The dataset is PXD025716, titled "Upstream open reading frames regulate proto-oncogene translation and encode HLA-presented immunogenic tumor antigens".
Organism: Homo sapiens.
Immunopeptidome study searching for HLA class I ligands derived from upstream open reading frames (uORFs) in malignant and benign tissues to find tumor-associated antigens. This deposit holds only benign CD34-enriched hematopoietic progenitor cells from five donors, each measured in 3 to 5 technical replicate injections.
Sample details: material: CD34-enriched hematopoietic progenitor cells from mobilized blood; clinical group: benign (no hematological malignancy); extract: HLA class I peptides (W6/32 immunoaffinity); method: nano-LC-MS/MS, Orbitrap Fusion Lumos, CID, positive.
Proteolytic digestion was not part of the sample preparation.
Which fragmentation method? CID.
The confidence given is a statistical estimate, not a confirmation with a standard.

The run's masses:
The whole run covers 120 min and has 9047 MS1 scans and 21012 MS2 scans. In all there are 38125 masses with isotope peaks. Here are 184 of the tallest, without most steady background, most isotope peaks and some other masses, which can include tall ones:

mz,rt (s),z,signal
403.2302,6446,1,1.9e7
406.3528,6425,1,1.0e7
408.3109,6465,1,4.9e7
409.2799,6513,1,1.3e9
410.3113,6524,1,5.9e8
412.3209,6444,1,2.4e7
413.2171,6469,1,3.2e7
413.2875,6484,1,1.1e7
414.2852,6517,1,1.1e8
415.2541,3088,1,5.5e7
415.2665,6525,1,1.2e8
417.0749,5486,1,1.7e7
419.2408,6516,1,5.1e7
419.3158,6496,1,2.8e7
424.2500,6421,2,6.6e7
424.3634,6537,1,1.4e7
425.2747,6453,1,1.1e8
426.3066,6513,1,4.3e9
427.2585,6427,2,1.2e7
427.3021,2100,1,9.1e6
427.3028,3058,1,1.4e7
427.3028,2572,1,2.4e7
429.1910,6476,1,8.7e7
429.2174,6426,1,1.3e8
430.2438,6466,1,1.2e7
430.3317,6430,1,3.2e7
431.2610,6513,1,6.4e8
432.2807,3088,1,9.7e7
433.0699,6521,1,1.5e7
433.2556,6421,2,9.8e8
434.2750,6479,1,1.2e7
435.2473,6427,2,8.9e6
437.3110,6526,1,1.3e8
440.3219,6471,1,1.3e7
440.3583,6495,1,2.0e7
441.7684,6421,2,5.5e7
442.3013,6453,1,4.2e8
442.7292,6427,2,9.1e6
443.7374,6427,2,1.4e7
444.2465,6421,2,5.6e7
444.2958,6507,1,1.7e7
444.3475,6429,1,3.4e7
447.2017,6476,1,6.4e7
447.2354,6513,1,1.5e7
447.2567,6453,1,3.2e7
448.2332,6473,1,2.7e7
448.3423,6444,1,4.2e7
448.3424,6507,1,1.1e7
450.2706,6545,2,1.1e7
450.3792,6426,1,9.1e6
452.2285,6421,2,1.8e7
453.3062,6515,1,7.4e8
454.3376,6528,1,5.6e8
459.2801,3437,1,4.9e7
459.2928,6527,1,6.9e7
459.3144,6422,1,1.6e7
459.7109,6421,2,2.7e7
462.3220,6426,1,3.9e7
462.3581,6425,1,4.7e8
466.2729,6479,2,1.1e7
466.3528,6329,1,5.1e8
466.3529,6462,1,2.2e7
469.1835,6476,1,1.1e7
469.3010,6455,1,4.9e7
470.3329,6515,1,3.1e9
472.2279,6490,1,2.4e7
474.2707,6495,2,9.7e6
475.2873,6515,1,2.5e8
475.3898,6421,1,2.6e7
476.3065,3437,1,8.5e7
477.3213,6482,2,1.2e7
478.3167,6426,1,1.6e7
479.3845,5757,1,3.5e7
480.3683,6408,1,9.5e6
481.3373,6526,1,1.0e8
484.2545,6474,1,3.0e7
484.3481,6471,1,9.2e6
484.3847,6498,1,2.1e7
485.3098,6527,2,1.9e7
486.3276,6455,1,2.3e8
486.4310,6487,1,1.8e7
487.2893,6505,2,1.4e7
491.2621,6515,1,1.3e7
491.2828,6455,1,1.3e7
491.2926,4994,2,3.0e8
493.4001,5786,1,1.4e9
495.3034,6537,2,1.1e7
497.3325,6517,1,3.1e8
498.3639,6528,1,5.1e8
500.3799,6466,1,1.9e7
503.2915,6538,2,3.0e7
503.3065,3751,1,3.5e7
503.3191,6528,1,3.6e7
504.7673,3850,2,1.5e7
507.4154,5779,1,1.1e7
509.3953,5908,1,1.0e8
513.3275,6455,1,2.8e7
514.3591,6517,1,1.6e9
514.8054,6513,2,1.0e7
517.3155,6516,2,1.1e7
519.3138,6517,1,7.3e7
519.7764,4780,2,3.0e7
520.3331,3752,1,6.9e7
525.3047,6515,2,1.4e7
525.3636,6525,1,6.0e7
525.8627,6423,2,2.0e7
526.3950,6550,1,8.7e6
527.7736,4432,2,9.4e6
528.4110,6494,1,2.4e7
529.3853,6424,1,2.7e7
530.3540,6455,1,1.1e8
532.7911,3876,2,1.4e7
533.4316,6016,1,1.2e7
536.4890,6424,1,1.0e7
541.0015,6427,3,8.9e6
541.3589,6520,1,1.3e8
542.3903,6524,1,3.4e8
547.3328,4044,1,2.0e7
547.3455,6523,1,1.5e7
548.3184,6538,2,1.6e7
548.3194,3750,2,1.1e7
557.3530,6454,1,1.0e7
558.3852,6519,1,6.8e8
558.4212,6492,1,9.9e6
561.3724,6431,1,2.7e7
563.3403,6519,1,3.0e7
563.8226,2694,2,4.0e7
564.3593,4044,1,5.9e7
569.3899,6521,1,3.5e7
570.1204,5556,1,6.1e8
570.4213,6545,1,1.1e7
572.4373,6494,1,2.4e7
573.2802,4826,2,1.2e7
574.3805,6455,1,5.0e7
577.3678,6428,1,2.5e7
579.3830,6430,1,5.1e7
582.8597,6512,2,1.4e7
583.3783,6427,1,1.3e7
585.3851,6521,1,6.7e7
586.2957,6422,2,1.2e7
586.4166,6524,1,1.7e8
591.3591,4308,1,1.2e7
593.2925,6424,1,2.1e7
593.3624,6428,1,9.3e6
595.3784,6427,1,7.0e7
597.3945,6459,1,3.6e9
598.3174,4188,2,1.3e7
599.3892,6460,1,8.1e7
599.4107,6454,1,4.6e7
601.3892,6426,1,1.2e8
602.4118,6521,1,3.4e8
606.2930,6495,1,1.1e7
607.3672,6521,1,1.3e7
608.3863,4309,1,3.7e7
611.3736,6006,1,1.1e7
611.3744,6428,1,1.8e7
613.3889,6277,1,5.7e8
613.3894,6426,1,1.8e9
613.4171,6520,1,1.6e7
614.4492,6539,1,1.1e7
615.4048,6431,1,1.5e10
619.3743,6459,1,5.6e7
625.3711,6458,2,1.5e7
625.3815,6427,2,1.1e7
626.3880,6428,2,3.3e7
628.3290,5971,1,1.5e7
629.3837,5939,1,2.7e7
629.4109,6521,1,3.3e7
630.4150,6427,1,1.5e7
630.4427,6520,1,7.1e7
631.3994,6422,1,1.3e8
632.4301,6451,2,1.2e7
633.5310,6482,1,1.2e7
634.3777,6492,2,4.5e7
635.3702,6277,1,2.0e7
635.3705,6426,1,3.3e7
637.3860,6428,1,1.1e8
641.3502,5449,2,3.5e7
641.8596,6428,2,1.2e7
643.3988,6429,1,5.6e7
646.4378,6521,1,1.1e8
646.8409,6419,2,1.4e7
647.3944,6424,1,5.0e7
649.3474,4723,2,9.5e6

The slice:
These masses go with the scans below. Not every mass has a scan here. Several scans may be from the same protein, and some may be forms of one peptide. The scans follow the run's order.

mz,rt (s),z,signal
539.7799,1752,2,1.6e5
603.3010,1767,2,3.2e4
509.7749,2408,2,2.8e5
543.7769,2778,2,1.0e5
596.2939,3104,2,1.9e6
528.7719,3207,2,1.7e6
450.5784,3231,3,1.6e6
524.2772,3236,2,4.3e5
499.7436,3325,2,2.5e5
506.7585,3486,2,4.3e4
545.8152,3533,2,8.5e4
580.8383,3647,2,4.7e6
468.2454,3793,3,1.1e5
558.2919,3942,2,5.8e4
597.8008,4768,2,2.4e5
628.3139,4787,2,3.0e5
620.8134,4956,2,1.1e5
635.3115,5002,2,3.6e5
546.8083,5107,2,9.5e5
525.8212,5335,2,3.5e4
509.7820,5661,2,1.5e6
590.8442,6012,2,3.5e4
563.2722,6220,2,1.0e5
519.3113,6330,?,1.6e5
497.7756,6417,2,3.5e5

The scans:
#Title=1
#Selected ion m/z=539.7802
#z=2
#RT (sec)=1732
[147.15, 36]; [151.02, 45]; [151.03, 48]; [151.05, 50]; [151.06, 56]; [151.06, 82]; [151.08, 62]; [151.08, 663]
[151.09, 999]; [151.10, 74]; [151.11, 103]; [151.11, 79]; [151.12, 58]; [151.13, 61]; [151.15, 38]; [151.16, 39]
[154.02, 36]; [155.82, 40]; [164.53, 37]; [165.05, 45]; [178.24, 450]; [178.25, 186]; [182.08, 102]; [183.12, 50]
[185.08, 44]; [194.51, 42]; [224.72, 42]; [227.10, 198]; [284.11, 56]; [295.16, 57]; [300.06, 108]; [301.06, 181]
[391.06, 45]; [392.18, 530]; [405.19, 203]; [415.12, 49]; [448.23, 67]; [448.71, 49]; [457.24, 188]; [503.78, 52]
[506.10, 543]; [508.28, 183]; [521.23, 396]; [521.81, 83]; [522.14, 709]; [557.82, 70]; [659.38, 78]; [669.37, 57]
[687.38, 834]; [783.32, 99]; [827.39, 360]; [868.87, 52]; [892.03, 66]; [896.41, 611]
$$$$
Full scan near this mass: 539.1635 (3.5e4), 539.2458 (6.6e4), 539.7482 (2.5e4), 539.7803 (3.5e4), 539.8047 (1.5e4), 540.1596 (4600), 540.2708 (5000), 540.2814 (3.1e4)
Best candidate: no confident match

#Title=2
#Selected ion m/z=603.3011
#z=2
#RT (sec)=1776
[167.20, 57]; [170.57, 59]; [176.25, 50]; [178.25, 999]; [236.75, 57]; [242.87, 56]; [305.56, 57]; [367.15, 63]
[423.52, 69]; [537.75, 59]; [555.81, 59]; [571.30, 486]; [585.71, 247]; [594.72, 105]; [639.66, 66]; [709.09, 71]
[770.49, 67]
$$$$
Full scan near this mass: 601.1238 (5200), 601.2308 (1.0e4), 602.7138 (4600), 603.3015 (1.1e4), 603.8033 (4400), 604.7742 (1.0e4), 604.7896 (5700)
Best candidate: none found

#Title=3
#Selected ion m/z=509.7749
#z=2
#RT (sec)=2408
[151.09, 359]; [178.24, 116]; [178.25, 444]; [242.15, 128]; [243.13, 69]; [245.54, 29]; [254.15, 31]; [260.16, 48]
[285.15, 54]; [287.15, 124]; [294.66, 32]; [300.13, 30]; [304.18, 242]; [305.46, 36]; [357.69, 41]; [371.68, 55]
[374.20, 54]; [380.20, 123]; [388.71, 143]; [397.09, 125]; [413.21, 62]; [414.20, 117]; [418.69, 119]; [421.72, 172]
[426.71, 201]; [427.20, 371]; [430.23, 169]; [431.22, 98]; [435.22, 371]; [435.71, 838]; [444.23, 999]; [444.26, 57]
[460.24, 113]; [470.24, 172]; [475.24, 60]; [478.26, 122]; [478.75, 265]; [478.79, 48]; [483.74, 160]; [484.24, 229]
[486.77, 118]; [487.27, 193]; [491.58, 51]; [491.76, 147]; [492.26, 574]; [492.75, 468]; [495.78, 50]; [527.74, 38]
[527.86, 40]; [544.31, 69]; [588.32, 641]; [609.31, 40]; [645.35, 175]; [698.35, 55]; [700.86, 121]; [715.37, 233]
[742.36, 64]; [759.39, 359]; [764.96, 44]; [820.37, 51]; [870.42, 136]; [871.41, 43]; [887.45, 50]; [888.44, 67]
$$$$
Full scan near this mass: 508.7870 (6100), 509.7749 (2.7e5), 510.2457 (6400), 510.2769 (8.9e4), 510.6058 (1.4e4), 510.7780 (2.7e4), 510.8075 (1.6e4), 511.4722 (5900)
Best candidate: FRNGLGNQL
Probability: 99%
Source protein: Threonylcarbamoyladenosine tRNA methylthiotransferase (CDKAL1, Q5VV42)
Ions assigned: y2-H2O 242.15; y2-NH3 243.13; y2 260.16; internal NGL 285.15; b2-NH3 287.15; b5 2+ 294.66; internal GNQ 300.13; b2 304.18; b7-NH3 2+ 371.68; y3 374.20; b7 2+ 380.20; y4-NH3 414.20; y4 431.22; b8-H2O 2+ 435.22; b8-NH3 2+ 435.71; b8 2+ 444.23; b4 475.24; y5 544.31; b5 588.32; b6 645.35; y7-NH3 698.35; y7 715.37; b7-NH3 742.36; b7 759.39; b8-NH3 870.42; b8 887.45

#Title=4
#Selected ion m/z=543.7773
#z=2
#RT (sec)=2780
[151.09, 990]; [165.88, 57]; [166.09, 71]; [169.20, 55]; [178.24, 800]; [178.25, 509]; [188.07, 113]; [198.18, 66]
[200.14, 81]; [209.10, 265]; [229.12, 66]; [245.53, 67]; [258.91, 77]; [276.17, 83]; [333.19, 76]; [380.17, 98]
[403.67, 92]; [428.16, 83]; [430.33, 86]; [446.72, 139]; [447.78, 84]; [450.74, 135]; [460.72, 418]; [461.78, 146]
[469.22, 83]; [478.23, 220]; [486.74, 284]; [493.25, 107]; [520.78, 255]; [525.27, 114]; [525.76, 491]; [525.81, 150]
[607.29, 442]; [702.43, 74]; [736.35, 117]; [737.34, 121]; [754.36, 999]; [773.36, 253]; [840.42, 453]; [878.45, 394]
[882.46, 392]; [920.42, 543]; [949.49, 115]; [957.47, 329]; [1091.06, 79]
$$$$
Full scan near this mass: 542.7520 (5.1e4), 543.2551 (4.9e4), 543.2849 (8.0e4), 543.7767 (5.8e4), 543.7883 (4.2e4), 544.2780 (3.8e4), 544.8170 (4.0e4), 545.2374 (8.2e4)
Best candidate: HAGNINFKW
Probability: 99%
Source protein: Catenin alpha-1 (CTNNA1, P35221)
Ions assigned: b2 209.10; y2 333.19; b4 380.17; b5 493.25; b6 607.29; b7-H2O 736.35; b7-NH3 737.34; b7 754.36; y7 878.45; b8 882.46; y8 949.49

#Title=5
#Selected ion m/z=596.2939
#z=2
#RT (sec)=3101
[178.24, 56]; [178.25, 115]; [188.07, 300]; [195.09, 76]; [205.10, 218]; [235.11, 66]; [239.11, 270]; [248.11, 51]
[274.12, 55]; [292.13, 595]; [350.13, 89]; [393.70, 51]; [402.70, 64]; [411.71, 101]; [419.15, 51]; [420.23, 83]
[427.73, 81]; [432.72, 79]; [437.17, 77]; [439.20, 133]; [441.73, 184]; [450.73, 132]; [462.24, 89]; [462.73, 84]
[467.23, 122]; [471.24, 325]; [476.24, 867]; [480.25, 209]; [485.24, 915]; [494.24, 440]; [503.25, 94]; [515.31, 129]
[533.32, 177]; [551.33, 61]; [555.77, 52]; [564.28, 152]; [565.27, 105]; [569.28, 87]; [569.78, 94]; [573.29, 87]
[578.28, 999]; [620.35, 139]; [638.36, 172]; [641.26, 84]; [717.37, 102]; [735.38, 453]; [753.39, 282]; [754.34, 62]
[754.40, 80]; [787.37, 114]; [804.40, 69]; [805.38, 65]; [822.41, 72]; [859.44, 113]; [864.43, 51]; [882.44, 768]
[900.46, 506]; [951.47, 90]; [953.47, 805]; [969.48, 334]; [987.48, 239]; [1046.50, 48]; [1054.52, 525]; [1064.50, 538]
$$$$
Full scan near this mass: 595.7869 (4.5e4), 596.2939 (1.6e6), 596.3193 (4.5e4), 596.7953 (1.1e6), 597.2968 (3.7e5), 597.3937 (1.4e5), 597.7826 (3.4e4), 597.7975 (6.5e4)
Best candidate: HTAKISDFSW
Probability: 99%
Source protein: Histone-binding protein RBBP7 (RBBP7, Q16576) (or a close relative)
Ions assigned: y1 205.10; internal FS 235.11; b2 239.11; y2-H2O 274.12; y2 292.13; internal SDF 350.13; b4-H2O 420.23; internal SDFS 437.17; y3 439.20; b8 2+ 450.73; b9-H2O 2+ 485.24; b9 2+ 494.24; b5-H2O 533.32; b5 551.33; b6-H2O 620.35; b6 638.36; y5 641.26; b7-H2O 735.38; b7 753.39; y6 754.34; y7-H2O 864.43; b8 900.46; y8 953.47; b9-H2O 969.48; b9 987.48; y9 1054.52

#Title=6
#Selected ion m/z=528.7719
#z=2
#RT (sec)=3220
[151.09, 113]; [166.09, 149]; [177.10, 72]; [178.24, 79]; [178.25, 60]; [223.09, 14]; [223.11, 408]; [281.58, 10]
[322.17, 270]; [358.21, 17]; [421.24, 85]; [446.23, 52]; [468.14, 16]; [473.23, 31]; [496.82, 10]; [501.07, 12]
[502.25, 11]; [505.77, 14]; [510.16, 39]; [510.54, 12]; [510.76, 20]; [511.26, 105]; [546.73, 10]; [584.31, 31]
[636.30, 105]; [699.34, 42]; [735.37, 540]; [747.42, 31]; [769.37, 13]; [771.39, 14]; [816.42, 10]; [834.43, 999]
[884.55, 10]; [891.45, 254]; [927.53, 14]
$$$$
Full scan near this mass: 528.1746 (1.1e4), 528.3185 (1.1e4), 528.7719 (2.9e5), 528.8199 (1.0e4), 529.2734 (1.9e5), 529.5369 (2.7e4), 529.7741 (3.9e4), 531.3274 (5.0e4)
Best candidate: KTQDYVVGF
Probability: 99%
Source protein: Thioredoxin domain-containing protein 9 (TXNDC9, O14530)
Ions assigned: y1 166.09; y2 223.11; y3 322.17; b3 358.21; y4 421.24; b8 2+ 446.23; b4 473.23; y5 584.31; b5 636.30; y6 699.34; b6 735.37; b7-H2O 816.42; b7 834.43; b8 891.45

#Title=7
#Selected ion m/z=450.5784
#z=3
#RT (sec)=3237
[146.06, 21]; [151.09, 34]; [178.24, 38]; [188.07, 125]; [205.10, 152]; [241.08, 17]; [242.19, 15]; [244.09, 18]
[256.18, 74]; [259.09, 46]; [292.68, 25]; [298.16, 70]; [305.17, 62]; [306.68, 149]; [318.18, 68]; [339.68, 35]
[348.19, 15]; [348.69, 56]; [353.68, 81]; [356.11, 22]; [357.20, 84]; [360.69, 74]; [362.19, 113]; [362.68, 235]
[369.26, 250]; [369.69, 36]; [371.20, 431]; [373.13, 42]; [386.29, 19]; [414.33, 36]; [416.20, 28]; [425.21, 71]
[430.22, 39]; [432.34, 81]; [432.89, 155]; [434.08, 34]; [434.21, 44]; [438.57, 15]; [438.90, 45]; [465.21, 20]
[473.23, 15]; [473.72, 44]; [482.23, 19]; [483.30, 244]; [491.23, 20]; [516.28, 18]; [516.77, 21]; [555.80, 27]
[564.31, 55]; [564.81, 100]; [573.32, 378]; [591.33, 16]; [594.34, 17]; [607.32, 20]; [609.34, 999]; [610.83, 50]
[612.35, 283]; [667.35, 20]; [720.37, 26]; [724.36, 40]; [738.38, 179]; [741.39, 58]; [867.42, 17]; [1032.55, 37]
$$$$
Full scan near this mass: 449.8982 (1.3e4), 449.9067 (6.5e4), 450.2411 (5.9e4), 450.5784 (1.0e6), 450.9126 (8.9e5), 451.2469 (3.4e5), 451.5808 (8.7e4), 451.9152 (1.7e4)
Best candidate: RVINEEYKIW
Probability: 99%
Source protein: Histone-binding protein RBBP7 (RBBP7, Q16576) (or a close relative)
Ions assigned: y1 205.10; internal EE-H2O 241.08; internal KI 242.19; internal NE 244.09; b2 256.18; internal EE 259.09; b5-NH3 2+ 298.16; y4 2+ 305.17; b5 2+ 306.68; y2 318.18; y5-H2O 2+ 360.69; b6-H2O 2+ 362.19; b6-NH3 2+ 362.68; b3 369.26; y5 2+ 369.69; b6 2+ 371.20; internal NEE 373.13; y6-H2O 2+ 425.21; y6 2+ 434.21; y7-H2O 2+ 482.23; b4 483.30; y7 2+ 491.23; b8 2+ 516.77; b9-H2O 2+ 564.31; b9-NH3 2+ 564.81; b9 2+ 573.32; y4-H2O 591.33; b5-H2O 594.34; y4 609.34; b5 612.35; y5-H2O 720.37; b6-NH3 724.36; y5 738.38; b6 741.39; y6 867.42; b8 1032.55

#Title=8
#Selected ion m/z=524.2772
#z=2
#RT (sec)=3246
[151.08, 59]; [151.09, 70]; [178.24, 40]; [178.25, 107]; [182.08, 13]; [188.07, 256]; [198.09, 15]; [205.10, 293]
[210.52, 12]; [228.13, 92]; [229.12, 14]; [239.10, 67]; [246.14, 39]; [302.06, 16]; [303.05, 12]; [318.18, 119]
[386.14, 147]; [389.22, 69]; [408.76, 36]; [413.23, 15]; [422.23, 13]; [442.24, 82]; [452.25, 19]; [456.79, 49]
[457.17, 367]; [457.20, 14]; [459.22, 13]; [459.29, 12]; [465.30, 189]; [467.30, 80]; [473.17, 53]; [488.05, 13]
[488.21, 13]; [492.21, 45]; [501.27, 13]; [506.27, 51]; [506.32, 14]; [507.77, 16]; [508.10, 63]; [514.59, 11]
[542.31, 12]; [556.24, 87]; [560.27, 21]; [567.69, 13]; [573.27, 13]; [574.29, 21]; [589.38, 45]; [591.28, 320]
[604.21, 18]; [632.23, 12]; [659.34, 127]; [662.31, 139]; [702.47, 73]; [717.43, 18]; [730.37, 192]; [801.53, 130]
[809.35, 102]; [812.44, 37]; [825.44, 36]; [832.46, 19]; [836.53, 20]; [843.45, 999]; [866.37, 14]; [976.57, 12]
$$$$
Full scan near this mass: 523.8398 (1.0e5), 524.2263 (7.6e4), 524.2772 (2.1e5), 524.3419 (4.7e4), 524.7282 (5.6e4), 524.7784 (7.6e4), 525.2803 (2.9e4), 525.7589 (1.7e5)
Best candidate: GSADKTVALW
Probability: 99%
Source protein: Histone-binding protein RBBP7 (RBBP7, Q16576) (or a close relative)
Ions assigned: b3-H2O 198.09; y1 205.10; y2 318.18; y3 389.22; b9-H2O 2+ 413.23; b9 2+ 422.23; y8 2+ 452.25; b5 459.22; b6 560.27; b7 659.34; y6 717.43; b8 730.37; b9-H2O 825.44; y7 832.46; b9 843.45
Probably co-isolated: FSEQVAM[+15.9949]GY, 2+, precursor 524.23. Ions: y1 182.08; y2 239.10; y3 386.14; y4 457.17; b4 492.21; y5 556.24; b5 591.28; b6 662.31; b7 809.35; b8 866.37

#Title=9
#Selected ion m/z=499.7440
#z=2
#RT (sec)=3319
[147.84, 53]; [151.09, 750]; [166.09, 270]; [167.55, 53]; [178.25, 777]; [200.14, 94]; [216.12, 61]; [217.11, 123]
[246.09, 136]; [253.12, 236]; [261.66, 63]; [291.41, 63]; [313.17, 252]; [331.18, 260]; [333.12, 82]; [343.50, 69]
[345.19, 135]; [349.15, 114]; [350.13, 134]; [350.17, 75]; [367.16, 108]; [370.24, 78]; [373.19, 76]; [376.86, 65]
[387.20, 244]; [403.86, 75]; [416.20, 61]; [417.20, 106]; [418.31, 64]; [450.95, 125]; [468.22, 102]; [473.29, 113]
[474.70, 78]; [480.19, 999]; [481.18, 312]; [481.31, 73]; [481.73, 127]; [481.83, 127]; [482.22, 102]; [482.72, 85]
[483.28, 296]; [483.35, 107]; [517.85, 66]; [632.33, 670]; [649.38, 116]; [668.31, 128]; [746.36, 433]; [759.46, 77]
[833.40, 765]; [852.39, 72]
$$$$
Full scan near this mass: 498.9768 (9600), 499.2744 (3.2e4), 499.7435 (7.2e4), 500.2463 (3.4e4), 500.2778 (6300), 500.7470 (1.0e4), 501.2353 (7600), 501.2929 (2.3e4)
Best candidate: KAMGIMNSF
Probability: 99%
Source protein: Histone H2B type 1-D (H2BC5, P58876) (or a close relative)
Ions assigned: y1 166.09; b2 200.14; internal MN 246.09; y2 253.12; b3-H2O 313.17; b3 331.18; internal MNS 333.12; y3-H2O 349.15; y3-NH3 350.13; y3 367.16; internal AMGI 373.19; b8 2+ 417.20; y4-H2O 480.19; y4-NH3 481.18; b5-H2O 483.28; b6 632.33; y6 668.31; b7 746.36; b8 833.40

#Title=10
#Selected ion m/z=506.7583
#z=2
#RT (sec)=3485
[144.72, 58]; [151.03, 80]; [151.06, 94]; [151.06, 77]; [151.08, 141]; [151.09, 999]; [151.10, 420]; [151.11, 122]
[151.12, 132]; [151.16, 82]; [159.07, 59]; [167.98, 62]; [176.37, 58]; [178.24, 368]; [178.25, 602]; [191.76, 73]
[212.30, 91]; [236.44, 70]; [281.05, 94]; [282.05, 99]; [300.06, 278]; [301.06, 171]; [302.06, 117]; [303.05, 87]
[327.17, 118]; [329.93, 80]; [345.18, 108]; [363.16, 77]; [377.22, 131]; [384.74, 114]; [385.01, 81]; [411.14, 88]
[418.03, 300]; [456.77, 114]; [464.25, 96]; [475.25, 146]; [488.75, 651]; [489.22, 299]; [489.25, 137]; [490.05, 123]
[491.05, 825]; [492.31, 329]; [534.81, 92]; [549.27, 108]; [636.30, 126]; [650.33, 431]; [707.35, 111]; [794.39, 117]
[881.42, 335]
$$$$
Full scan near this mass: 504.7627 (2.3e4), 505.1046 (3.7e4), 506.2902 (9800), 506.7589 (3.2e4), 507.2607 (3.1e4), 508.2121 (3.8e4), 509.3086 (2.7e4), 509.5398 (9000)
Best candidate: KTFSWGSSL
Probability: 99%
Source protein: Zinc finger protein 283 (ZNF283, Q8N7M2)
Ions assigned: y4-H2O 345.18; b3 377.22; b4 464.25; y5 549.27; y6 636.30; b5 650.33; b6 707.35; b7 794.39; b8 881.42

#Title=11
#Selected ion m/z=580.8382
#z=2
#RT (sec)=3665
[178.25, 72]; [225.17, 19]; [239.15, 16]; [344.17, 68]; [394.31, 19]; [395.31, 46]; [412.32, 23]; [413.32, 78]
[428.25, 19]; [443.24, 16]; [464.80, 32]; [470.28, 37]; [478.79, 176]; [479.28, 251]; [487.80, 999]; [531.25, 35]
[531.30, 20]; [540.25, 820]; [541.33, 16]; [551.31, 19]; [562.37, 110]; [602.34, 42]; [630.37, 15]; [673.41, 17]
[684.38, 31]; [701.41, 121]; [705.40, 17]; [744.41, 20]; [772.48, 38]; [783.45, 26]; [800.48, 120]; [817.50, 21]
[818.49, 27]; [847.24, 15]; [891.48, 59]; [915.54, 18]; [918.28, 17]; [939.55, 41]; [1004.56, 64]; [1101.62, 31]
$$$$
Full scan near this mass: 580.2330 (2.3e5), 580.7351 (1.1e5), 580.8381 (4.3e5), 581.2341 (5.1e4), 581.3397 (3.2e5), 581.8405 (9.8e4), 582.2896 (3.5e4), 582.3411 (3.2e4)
Best candidate: RLFNAVVRW
Probability: 99%
Source protein: BTB/POZ domain-containing protein 2 (BTBD2, Q9BX70)
Ions assigned: y2-NH3 344.17; y3-NH3 443.24; b8-NH3 2+ 470.28; b8 2+ 478.79; b4 531.30; b5 602.34; y5 630.37; a6 673.41; b6-NH3 684.38; b6 701.41; y6 744.41; a7 772.48; b7-NH3 783.45; b7 800.48; y7 891.48; b8-NH3 939.55; y8 1004.56

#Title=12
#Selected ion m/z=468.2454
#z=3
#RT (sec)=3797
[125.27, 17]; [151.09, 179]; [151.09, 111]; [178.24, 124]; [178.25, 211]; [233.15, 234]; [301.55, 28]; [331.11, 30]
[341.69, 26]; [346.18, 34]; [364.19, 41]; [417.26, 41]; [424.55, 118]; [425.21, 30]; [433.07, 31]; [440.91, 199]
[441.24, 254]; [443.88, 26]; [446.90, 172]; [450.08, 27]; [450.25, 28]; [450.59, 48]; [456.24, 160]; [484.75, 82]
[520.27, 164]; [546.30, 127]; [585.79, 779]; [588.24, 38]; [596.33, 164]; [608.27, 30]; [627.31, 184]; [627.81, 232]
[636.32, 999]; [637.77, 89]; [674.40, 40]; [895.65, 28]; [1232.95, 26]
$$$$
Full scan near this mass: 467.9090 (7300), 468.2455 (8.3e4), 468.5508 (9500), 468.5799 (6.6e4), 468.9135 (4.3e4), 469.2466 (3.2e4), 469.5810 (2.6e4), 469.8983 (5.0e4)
Best candidate: RIFEKM[+15.9949]FAMTL
Probability: 99%
Source protein: Nck-associated protein 1-like (NCKAP1L, P55160)
Ions assigned: y2 233.15; y3-H2O 346.18; y3 364.19; b3 417.26; b7 2+ 484.75; b8 2+ 520.27; b4 546.30; b9 2+ 585.79; b10-H2O 2+ 627.31; b10-H2O 2+ M+1 627.81; b10 2+ 636.32; b5 674.40

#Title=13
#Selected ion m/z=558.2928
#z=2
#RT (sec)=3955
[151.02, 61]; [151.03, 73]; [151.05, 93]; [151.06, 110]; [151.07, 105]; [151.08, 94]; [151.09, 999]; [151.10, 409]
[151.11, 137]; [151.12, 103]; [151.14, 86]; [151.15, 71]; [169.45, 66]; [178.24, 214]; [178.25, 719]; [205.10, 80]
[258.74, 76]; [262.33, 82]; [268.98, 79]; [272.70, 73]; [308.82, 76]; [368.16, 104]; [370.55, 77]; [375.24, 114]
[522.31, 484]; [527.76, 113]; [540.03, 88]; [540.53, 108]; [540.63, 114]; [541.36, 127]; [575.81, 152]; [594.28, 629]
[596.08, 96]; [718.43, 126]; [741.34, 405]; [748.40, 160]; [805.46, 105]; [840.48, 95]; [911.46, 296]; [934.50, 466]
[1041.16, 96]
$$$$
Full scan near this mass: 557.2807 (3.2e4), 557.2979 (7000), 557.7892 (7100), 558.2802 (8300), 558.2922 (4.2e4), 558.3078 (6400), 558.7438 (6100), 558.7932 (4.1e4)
Best candidate: KVFFPVSEY
Probability: 99%
Source protein: Glycoprotein integral membrane protein 1 (GINM1, Q9NU53)
Ions assigned: b3 375.24; b4 522.31; y5 594.28; b6 718.43; y6 741.34; b7 805.46; b8 934.50

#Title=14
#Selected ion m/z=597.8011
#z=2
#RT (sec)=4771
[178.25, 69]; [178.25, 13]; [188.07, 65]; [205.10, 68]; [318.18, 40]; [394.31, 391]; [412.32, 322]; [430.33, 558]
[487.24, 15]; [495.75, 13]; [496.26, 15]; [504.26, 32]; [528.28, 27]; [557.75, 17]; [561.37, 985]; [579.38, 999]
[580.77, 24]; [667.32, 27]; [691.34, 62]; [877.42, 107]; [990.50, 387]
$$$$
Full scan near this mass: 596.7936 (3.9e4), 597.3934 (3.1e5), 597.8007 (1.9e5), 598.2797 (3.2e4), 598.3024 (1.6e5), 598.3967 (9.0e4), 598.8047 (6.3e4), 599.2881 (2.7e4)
Best candidate: KVDNAYWLW
Probability: 99%
Source protein: Eukaryotic translation initiation factor 3 subunit B (EIF3B, P55884)
Ions assigned: y1 205.10; y2 318.18; b8-NH3 2+ 487.24; b8 2+ 495.75; b8 2+ M+1 496.26; y3 504.26; b5 528.28; y4 667.32; b6 691.34; b7 877.42; b8 990.50

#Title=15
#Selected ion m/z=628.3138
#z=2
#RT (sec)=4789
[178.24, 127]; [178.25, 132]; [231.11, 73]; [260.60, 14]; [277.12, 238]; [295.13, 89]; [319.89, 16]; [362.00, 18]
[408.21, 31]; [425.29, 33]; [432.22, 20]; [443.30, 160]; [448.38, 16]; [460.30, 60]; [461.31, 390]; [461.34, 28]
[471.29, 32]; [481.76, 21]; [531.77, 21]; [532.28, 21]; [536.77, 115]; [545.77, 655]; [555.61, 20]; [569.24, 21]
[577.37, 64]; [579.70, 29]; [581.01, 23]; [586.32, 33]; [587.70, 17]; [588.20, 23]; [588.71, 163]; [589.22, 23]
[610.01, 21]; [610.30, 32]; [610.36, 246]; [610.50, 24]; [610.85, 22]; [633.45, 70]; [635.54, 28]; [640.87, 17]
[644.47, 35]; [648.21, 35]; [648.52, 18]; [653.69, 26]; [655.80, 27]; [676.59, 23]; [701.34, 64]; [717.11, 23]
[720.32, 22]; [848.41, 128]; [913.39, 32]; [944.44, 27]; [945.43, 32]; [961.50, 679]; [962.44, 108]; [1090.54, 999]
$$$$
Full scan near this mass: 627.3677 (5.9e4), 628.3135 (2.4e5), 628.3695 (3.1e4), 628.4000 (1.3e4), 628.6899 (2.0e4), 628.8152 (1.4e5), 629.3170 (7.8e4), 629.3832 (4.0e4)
Best candidate: KTLQDDFLEF
Probability: 99%
Source protein: Protein SERAC1 (SERAC1, Q96JX3)
Ions assigned: y2-H2O 277.12; y2 295.13; y3 408.21; a4 443.30; b4 471.29; b9-H2O 2+ 536.77; b9 2+ 545.77; b5 586.32; b6 701.34; b7 848.41; y7 913.39; b8 961.50; b9 1090.54

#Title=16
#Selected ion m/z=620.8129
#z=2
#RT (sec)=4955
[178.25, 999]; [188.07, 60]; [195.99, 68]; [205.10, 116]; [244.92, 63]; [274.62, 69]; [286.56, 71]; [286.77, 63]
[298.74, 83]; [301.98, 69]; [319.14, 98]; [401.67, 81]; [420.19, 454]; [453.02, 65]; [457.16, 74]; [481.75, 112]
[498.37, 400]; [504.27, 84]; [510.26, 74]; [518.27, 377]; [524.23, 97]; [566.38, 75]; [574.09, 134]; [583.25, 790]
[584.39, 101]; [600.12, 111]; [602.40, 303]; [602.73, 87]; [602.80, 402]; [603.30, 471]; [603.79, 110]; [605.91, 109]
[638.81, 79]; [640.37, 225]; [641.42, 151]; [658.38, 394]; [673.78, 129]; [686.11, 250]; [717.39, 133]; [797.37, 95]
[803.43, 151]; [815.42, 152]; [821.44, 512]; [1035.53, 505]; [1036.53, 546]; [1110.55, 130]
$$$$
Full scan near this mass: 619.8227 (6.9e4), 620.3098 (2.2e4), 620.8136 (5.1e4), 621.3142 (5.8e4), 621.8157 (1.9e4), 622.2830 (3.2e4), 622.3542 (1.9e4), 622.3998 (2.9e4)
Best candidate: QTITTLYTNW
Probability: 99%
Source protein: Nck-associated protein 1-like (NCKAP1L, P55160)
Ions assigned: y1 205.10; y2 319.14; y3 420.19; y4 583.25; b6-H2O 640.37; b6 658.38; y6 797.37; b7-H2O 803.43; b7 821.44; b9 1036.53

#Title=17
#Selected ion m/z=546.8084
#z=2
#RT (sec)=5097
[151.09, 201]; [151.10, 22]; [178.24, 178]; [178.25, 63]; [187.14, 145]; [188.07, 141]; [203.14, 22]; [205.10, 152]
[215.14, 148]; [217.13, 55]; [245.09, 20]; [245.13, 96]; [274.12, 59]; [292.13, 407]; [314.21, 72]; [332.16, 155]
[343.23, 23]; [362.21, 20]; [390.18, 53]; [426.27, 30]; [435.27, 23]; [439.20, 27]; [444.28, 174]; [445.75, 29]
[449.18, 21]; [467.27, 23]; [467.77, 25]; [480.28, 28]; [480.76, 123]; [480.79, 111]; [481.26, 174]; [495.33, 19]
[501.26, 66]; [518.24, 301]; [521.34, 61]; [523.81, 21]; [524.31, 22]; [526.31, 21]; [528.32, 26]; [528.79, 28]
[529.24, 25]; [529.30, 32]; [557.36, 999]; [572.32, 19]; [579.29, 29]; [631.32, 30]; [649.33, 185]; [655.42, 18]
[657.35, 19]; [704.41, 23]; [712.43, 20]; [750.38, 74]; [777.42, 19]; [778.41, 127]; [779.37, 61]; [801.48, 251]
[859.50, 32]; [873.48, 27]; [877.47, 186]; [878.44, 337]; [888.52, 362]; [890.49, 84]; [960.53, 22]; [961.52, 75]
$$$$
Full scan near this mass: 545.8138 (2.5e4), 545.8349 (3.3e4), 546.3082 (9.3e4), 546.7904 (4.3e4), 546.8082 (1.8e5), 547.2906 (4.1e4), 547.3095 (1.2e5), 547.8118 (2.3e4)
Best candidate: KTLTLPFSW
Probability: 99%
Source protein: Zinc finger protein 770 (ZNF770, Q6IQ21)
Ions assigned: internal TL-CO 187.14; y1 205.10; internal TL 215.14; internal PF-CO 217.13; internal PF 245.13; y2-H2O 274.12; y2 292.13; internal PFS 332.16; b3 343.23; b4-H2O 426.27; y3 439.20; b4 444.28; y4-H2O 518.24; b5 557.36; y5-H2O 631.32; y5 649.33; y6 750.38; b7 801.48; b8 888.52

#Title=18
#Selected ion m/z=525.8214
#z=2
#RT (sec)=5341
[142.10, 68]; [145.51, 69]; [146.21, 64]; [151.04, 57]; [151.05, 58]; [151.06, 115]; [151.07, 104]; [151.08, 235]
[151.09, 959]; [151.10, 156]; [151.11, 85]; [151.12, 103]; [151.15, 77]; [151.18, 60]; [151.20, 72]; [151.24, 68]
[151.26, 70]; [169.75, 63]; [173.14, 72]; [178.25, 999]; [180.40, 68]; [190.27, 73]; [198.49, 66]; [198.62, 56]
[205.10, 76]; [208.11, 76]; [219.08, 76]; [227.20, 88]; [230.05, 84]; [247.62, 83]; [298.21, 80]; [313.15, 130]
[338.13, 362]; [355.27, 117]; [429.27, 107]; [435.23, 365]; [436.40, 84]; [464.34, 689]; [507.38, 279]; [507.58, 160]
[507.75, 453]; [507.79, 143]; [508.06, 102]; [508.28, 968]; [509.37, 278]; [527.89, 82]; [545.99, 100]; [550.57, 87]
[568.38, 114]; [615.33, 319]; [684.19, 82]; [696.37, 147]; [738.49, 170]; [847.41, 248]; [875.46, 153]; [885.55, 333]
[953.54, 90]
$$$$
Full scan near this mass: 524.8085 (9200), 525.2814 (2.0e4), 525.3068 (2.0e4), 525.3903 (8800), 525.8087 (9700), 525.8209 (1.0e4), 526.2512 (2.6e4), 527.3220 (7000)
Best candidate: KILGGVGLFF
Probability: 70%
Source protein: Tetraspanin-31 (TSPAN31, Q12999), if the peptide is right
Ions assigned: y2 313.15; b3 355.27; b6 568.38; y7 696.37; b8 738.49; b9 885.55

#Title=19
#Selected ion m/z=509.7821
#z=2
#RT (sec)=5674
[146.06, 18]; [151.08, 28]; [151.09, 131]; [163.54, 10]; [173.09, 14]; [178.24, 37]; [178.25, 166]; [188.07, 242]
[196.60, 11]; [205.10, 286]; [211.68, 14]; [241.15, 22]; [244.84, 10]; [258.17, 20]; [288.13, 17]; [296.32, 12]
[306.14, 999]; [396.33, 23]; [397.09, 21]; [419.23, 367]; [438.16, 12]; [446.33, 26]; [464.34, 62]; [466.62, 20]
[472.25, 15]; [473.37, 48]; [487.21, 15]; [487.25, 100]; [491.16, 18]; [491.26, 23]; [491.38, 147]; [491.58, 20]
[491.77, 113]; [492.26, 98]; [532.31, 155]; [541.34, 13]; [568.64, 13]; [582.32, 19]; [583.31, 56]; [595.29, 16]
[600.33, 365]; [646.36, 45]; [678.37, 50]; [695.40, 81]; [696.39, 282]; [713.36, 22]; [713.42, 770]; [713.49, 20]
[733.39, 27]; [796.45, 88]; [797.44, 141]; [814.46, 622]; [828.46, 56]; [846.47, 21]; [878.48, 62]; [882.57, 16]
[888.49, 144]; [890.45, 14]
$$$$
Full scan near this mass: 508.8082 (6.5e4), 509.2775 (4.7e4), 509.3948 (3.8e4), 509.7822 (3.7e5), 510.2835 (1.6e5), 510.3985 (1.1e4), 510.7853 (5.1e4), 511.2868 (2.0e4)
Best candidate: TALSNLITW
Probability: 99%
Source protein: Mini-chromosome maintenance complex-binding protein (MCMBP, Q9BTE3)
Ions assigned: b2 173.09; y1 205.10; y2-H2O 288.13; y2 306.14; y3 419.23; b5 487.25; y4 532.31; b6-H2O 582.32; b6-NH3 583.31; b6 600.33; y5 646.36; b7-H2O 695.40; b7-NH3 696.39; b7 713.42; y6 733.39; b8-H2O 796.45; b8-NH3 797.44; b8 814.46; y7-H2O 828.46; y7 846.47

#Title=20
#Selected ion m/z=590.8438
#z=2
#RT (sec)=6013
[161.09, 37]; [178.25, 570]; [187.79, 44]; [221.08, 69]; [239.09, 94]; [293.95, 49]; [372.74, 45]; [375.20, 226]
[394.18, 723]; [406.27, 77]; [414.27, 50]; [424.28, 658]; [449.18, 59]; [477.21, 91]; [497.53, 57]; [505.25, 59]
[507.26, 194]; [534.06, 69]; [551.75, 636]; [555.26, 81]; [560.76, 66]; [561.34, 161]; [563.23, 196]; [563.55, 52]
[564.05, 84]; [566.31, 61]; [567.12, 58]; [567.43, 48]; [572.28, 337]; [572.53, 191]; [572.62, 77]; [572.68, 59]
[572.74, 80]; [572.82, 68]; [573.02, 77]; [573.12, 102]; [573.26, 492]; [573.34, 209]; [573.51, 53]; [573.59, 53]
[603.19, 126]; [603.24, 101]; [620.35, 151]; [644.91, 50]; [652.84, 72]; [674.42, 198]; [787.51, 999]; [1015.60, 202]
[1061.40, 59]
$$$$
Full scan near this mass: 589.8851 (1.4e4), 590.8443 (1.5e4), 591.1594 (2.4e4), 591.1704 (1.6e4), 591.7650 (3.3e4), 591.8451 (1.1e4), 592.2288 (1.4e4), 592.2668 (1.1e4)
Best candidate: KTIAFLLPMF
Probability: 99%
Source protein: Probable ATP-dependent RNA helicase DDX46 (DDX46, Q7L014)
Ions assigned: y3 394.18; b4 414.27; y4 507.26; b5 561.34; y5 620.35; b6 674.42; b7 787.51; b9 1015.60

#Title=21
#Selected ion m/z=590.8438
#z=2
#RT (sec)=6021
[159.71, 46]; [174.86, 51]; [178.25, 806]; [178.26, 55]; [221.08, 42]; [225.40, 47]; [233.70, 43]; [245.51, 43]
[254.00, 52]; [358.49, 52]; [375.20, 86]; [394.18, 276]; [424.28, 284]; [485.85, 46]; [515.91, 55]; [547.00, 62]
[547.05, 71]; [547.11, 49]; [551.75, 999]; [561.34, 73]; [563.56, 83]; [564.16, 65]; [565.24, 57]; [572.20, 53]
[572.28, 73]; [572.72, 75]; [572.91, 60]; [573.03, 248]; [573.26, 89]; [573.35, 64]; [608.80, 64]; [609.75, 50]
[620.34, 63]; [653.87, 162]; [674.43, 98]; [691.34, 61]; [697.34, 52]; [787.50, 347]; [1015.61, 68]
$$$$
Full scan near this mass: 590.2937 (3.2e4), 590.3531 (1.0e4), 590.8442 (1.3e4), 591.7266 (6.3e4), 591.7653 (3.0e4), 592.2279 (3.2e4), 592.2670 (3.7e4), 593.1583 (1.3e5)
Same precursor as scan 20 and at about the same time. The peaks in common include that scan's b5, b6, b7, b9, y3 and y5.
Best candidate: KTIAFLLPMF
Probability: 90%
Source protein: Probable ATP-dependent RNA helicase DDX46 (DDX46, Q7L014)
Ions assigned: y3 394.18; b5 561.34; y5 620.34; b6 674.43; b7 787.50; b9 1015.61

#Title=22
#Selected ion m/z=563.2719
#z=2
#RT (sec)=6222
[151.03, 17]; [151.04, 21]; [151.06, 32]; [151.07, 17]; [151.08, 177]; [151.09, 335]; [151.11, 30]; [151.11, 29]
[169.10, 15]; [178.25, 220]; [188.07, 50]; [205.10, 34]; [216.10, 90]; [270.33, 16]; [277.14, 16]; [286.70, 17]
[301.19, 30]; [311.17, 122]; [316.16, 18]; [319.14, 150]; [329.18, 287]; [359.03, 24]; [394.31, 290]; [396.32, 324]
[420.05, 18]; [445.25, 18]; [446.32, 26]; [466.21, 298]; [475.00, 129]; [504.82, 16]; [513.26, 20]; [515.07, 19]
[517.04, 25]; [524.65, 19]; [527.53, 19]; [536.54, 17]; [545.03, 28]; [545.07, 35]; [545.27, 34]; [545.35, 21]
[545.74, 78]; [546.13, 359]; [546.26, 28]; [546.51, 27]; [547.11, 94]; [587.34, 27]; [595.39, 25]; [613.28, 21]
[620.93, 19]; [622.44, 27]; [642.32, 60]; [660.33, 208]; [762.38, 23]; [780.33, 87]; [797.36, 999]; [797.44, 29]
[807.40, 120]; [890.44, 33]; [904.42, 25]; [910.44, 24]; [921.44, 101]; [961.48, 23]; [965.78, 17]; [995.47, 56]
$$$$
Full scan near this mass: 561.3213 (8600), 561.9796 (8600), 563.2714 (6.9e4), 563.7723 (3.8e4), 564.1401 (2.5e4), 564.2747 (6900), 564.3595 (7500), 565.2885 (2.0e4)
Best candidate: NTIPSFFNW
Probability: 99%
Source protein: Testis-specific Y-encoded-like protein 4 (TSPYL4, Q9UJ04)
Ions assigned: y1 205.10; b2 216.10; a3 301.19; b3-H2O 311.17; y2 319.14; b3 329.18; internal IPSF 445.25; y3 466.21; b5 513.26; y4 613.28; b6-H2O 642.32; b6 660.33; y6-NH3 780.33; y6 797.36; b7 807.40; b8-NH3 904.42; y7 910.44; b8 921.44

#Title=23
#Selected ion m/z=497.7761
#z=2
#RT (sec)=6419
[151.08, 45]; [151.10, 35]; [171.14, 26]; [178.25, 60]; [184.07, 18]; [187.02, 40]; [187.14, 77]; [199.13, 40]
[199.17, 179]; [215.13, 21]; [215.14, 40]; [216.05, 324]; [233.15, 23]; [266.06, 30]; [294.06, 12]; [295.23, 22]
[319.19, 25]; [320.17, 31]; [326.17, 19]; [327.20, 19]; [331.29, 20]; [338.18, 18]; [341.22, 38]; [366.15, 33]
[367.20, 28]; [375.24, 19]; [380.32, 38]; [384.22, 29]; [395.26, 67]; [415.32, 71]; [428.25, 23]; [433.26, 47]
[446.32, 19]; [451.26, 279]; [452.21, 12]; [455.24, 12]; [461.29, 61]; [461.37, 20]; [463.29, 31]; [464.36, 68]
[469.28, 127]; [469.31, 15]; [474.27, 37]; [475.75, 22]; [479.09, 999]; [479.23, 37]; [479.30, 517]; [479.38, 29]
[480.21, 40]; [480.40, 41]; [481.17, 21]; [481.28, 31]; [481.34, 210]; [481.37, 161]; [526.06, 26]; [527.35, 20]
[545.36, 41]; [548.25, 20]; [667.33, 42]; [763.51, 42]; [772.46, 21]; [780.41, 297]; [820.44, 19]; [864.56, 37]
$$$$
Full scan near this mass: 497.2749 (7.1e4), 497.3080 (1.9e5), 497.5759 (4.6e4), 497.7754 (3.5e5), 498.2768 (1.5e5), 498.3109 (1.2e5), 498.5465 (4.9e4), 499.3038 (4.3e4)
Best candidate: TIITAESIF
Probability: 45%
Source protein: GATA zinc finger domain-containing protein 1 (GATAD1, Q8WUU5), if the peptide is right
Ions assigned: a2 187.14; b2 215.14; y6 667.33; y7 780.41

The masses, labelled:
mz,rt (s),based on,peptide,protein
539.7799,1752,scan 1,unknown,-
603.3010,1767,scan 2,unknown,-
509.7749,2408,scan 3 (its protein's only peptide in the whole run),FRNGLGNQL,CDKAL1 (rests on one peptide)
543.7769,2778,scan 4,HAGNINFKW,CTNNA1
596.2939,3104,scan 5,HTAKISDFSW,RBBP7 (or a close relative)
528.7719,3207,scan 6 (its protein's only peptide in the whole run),KTQDYVVGF,TXNDC9 (rests on one peptide)
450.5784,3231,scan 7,RVINEEYKIW,RBBP7 (or a close relative)
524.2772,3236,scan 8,GSADKTVALW,RBBP7 (or a close relative)
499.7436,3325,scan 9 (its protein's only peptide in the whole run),KAMGIMNSF,H2BC5 (or a close relative) (rests on one peptide)
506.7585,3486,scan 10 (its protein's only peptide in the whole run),KTFSWGSSL,ZNF283 (rests on one peptide)
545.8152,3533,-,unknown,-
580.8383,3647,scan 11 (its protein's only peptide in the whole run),RLFNAVVRW,BTBD2 (rests on one peptide)
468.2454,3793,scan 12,RIFEKM[+15.9949]FAMTL,NCKAP1L
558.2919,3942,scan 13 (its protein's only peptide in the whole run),KVFFPVSEY,GINM1 (rests on one peptide)
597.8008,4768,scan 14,KVDNAYWLW,EIF3B
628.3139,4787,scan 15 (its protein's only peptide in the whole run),KTLQDDFLEF,SERAC1 (rests on one peptide)
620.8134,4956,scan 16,QTITTLYTNW,NCKAP1L
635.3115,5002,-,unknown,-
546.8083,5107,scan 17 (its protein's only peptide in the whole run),KTLTLPFSW,ZNF770 (rests on one peptide)
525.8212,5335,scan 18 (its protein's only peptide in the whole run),KILGGVGLFF (uncertain),"TSPAN31, if the peptide is right (rests on one peptide)"
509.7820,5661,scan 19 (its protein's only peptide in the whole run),TALSNLITW,MCMBP (rests on one peptide)
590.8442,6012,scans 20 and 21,KTIAFLLPMF,DDX46
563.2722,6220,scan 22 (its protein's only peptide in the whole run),NTIPSFFNW,TSPYL4 (rests on one peptide)
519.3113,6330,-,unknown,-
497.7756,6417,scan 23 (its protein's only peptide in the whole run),TIITAESIF (only a guess),"GATAD1, if the peptide is right (rests on one peptide)"

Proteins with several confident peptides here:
- Scans 5, 7 and 8: 3 peptides of Histone-binding protein RBBP7 (RBBP7, Q16576). These scans cover residues 14-23, 291-300 and 372-381 of its 425 residues. Each could also come from a close relative.
- Scans 12 and 16: 2 peptides of Nck-associated protein 1-like (NCKAP1L, P55160). These scans cover residues 546-556 and 783-792 of its 1127 residues.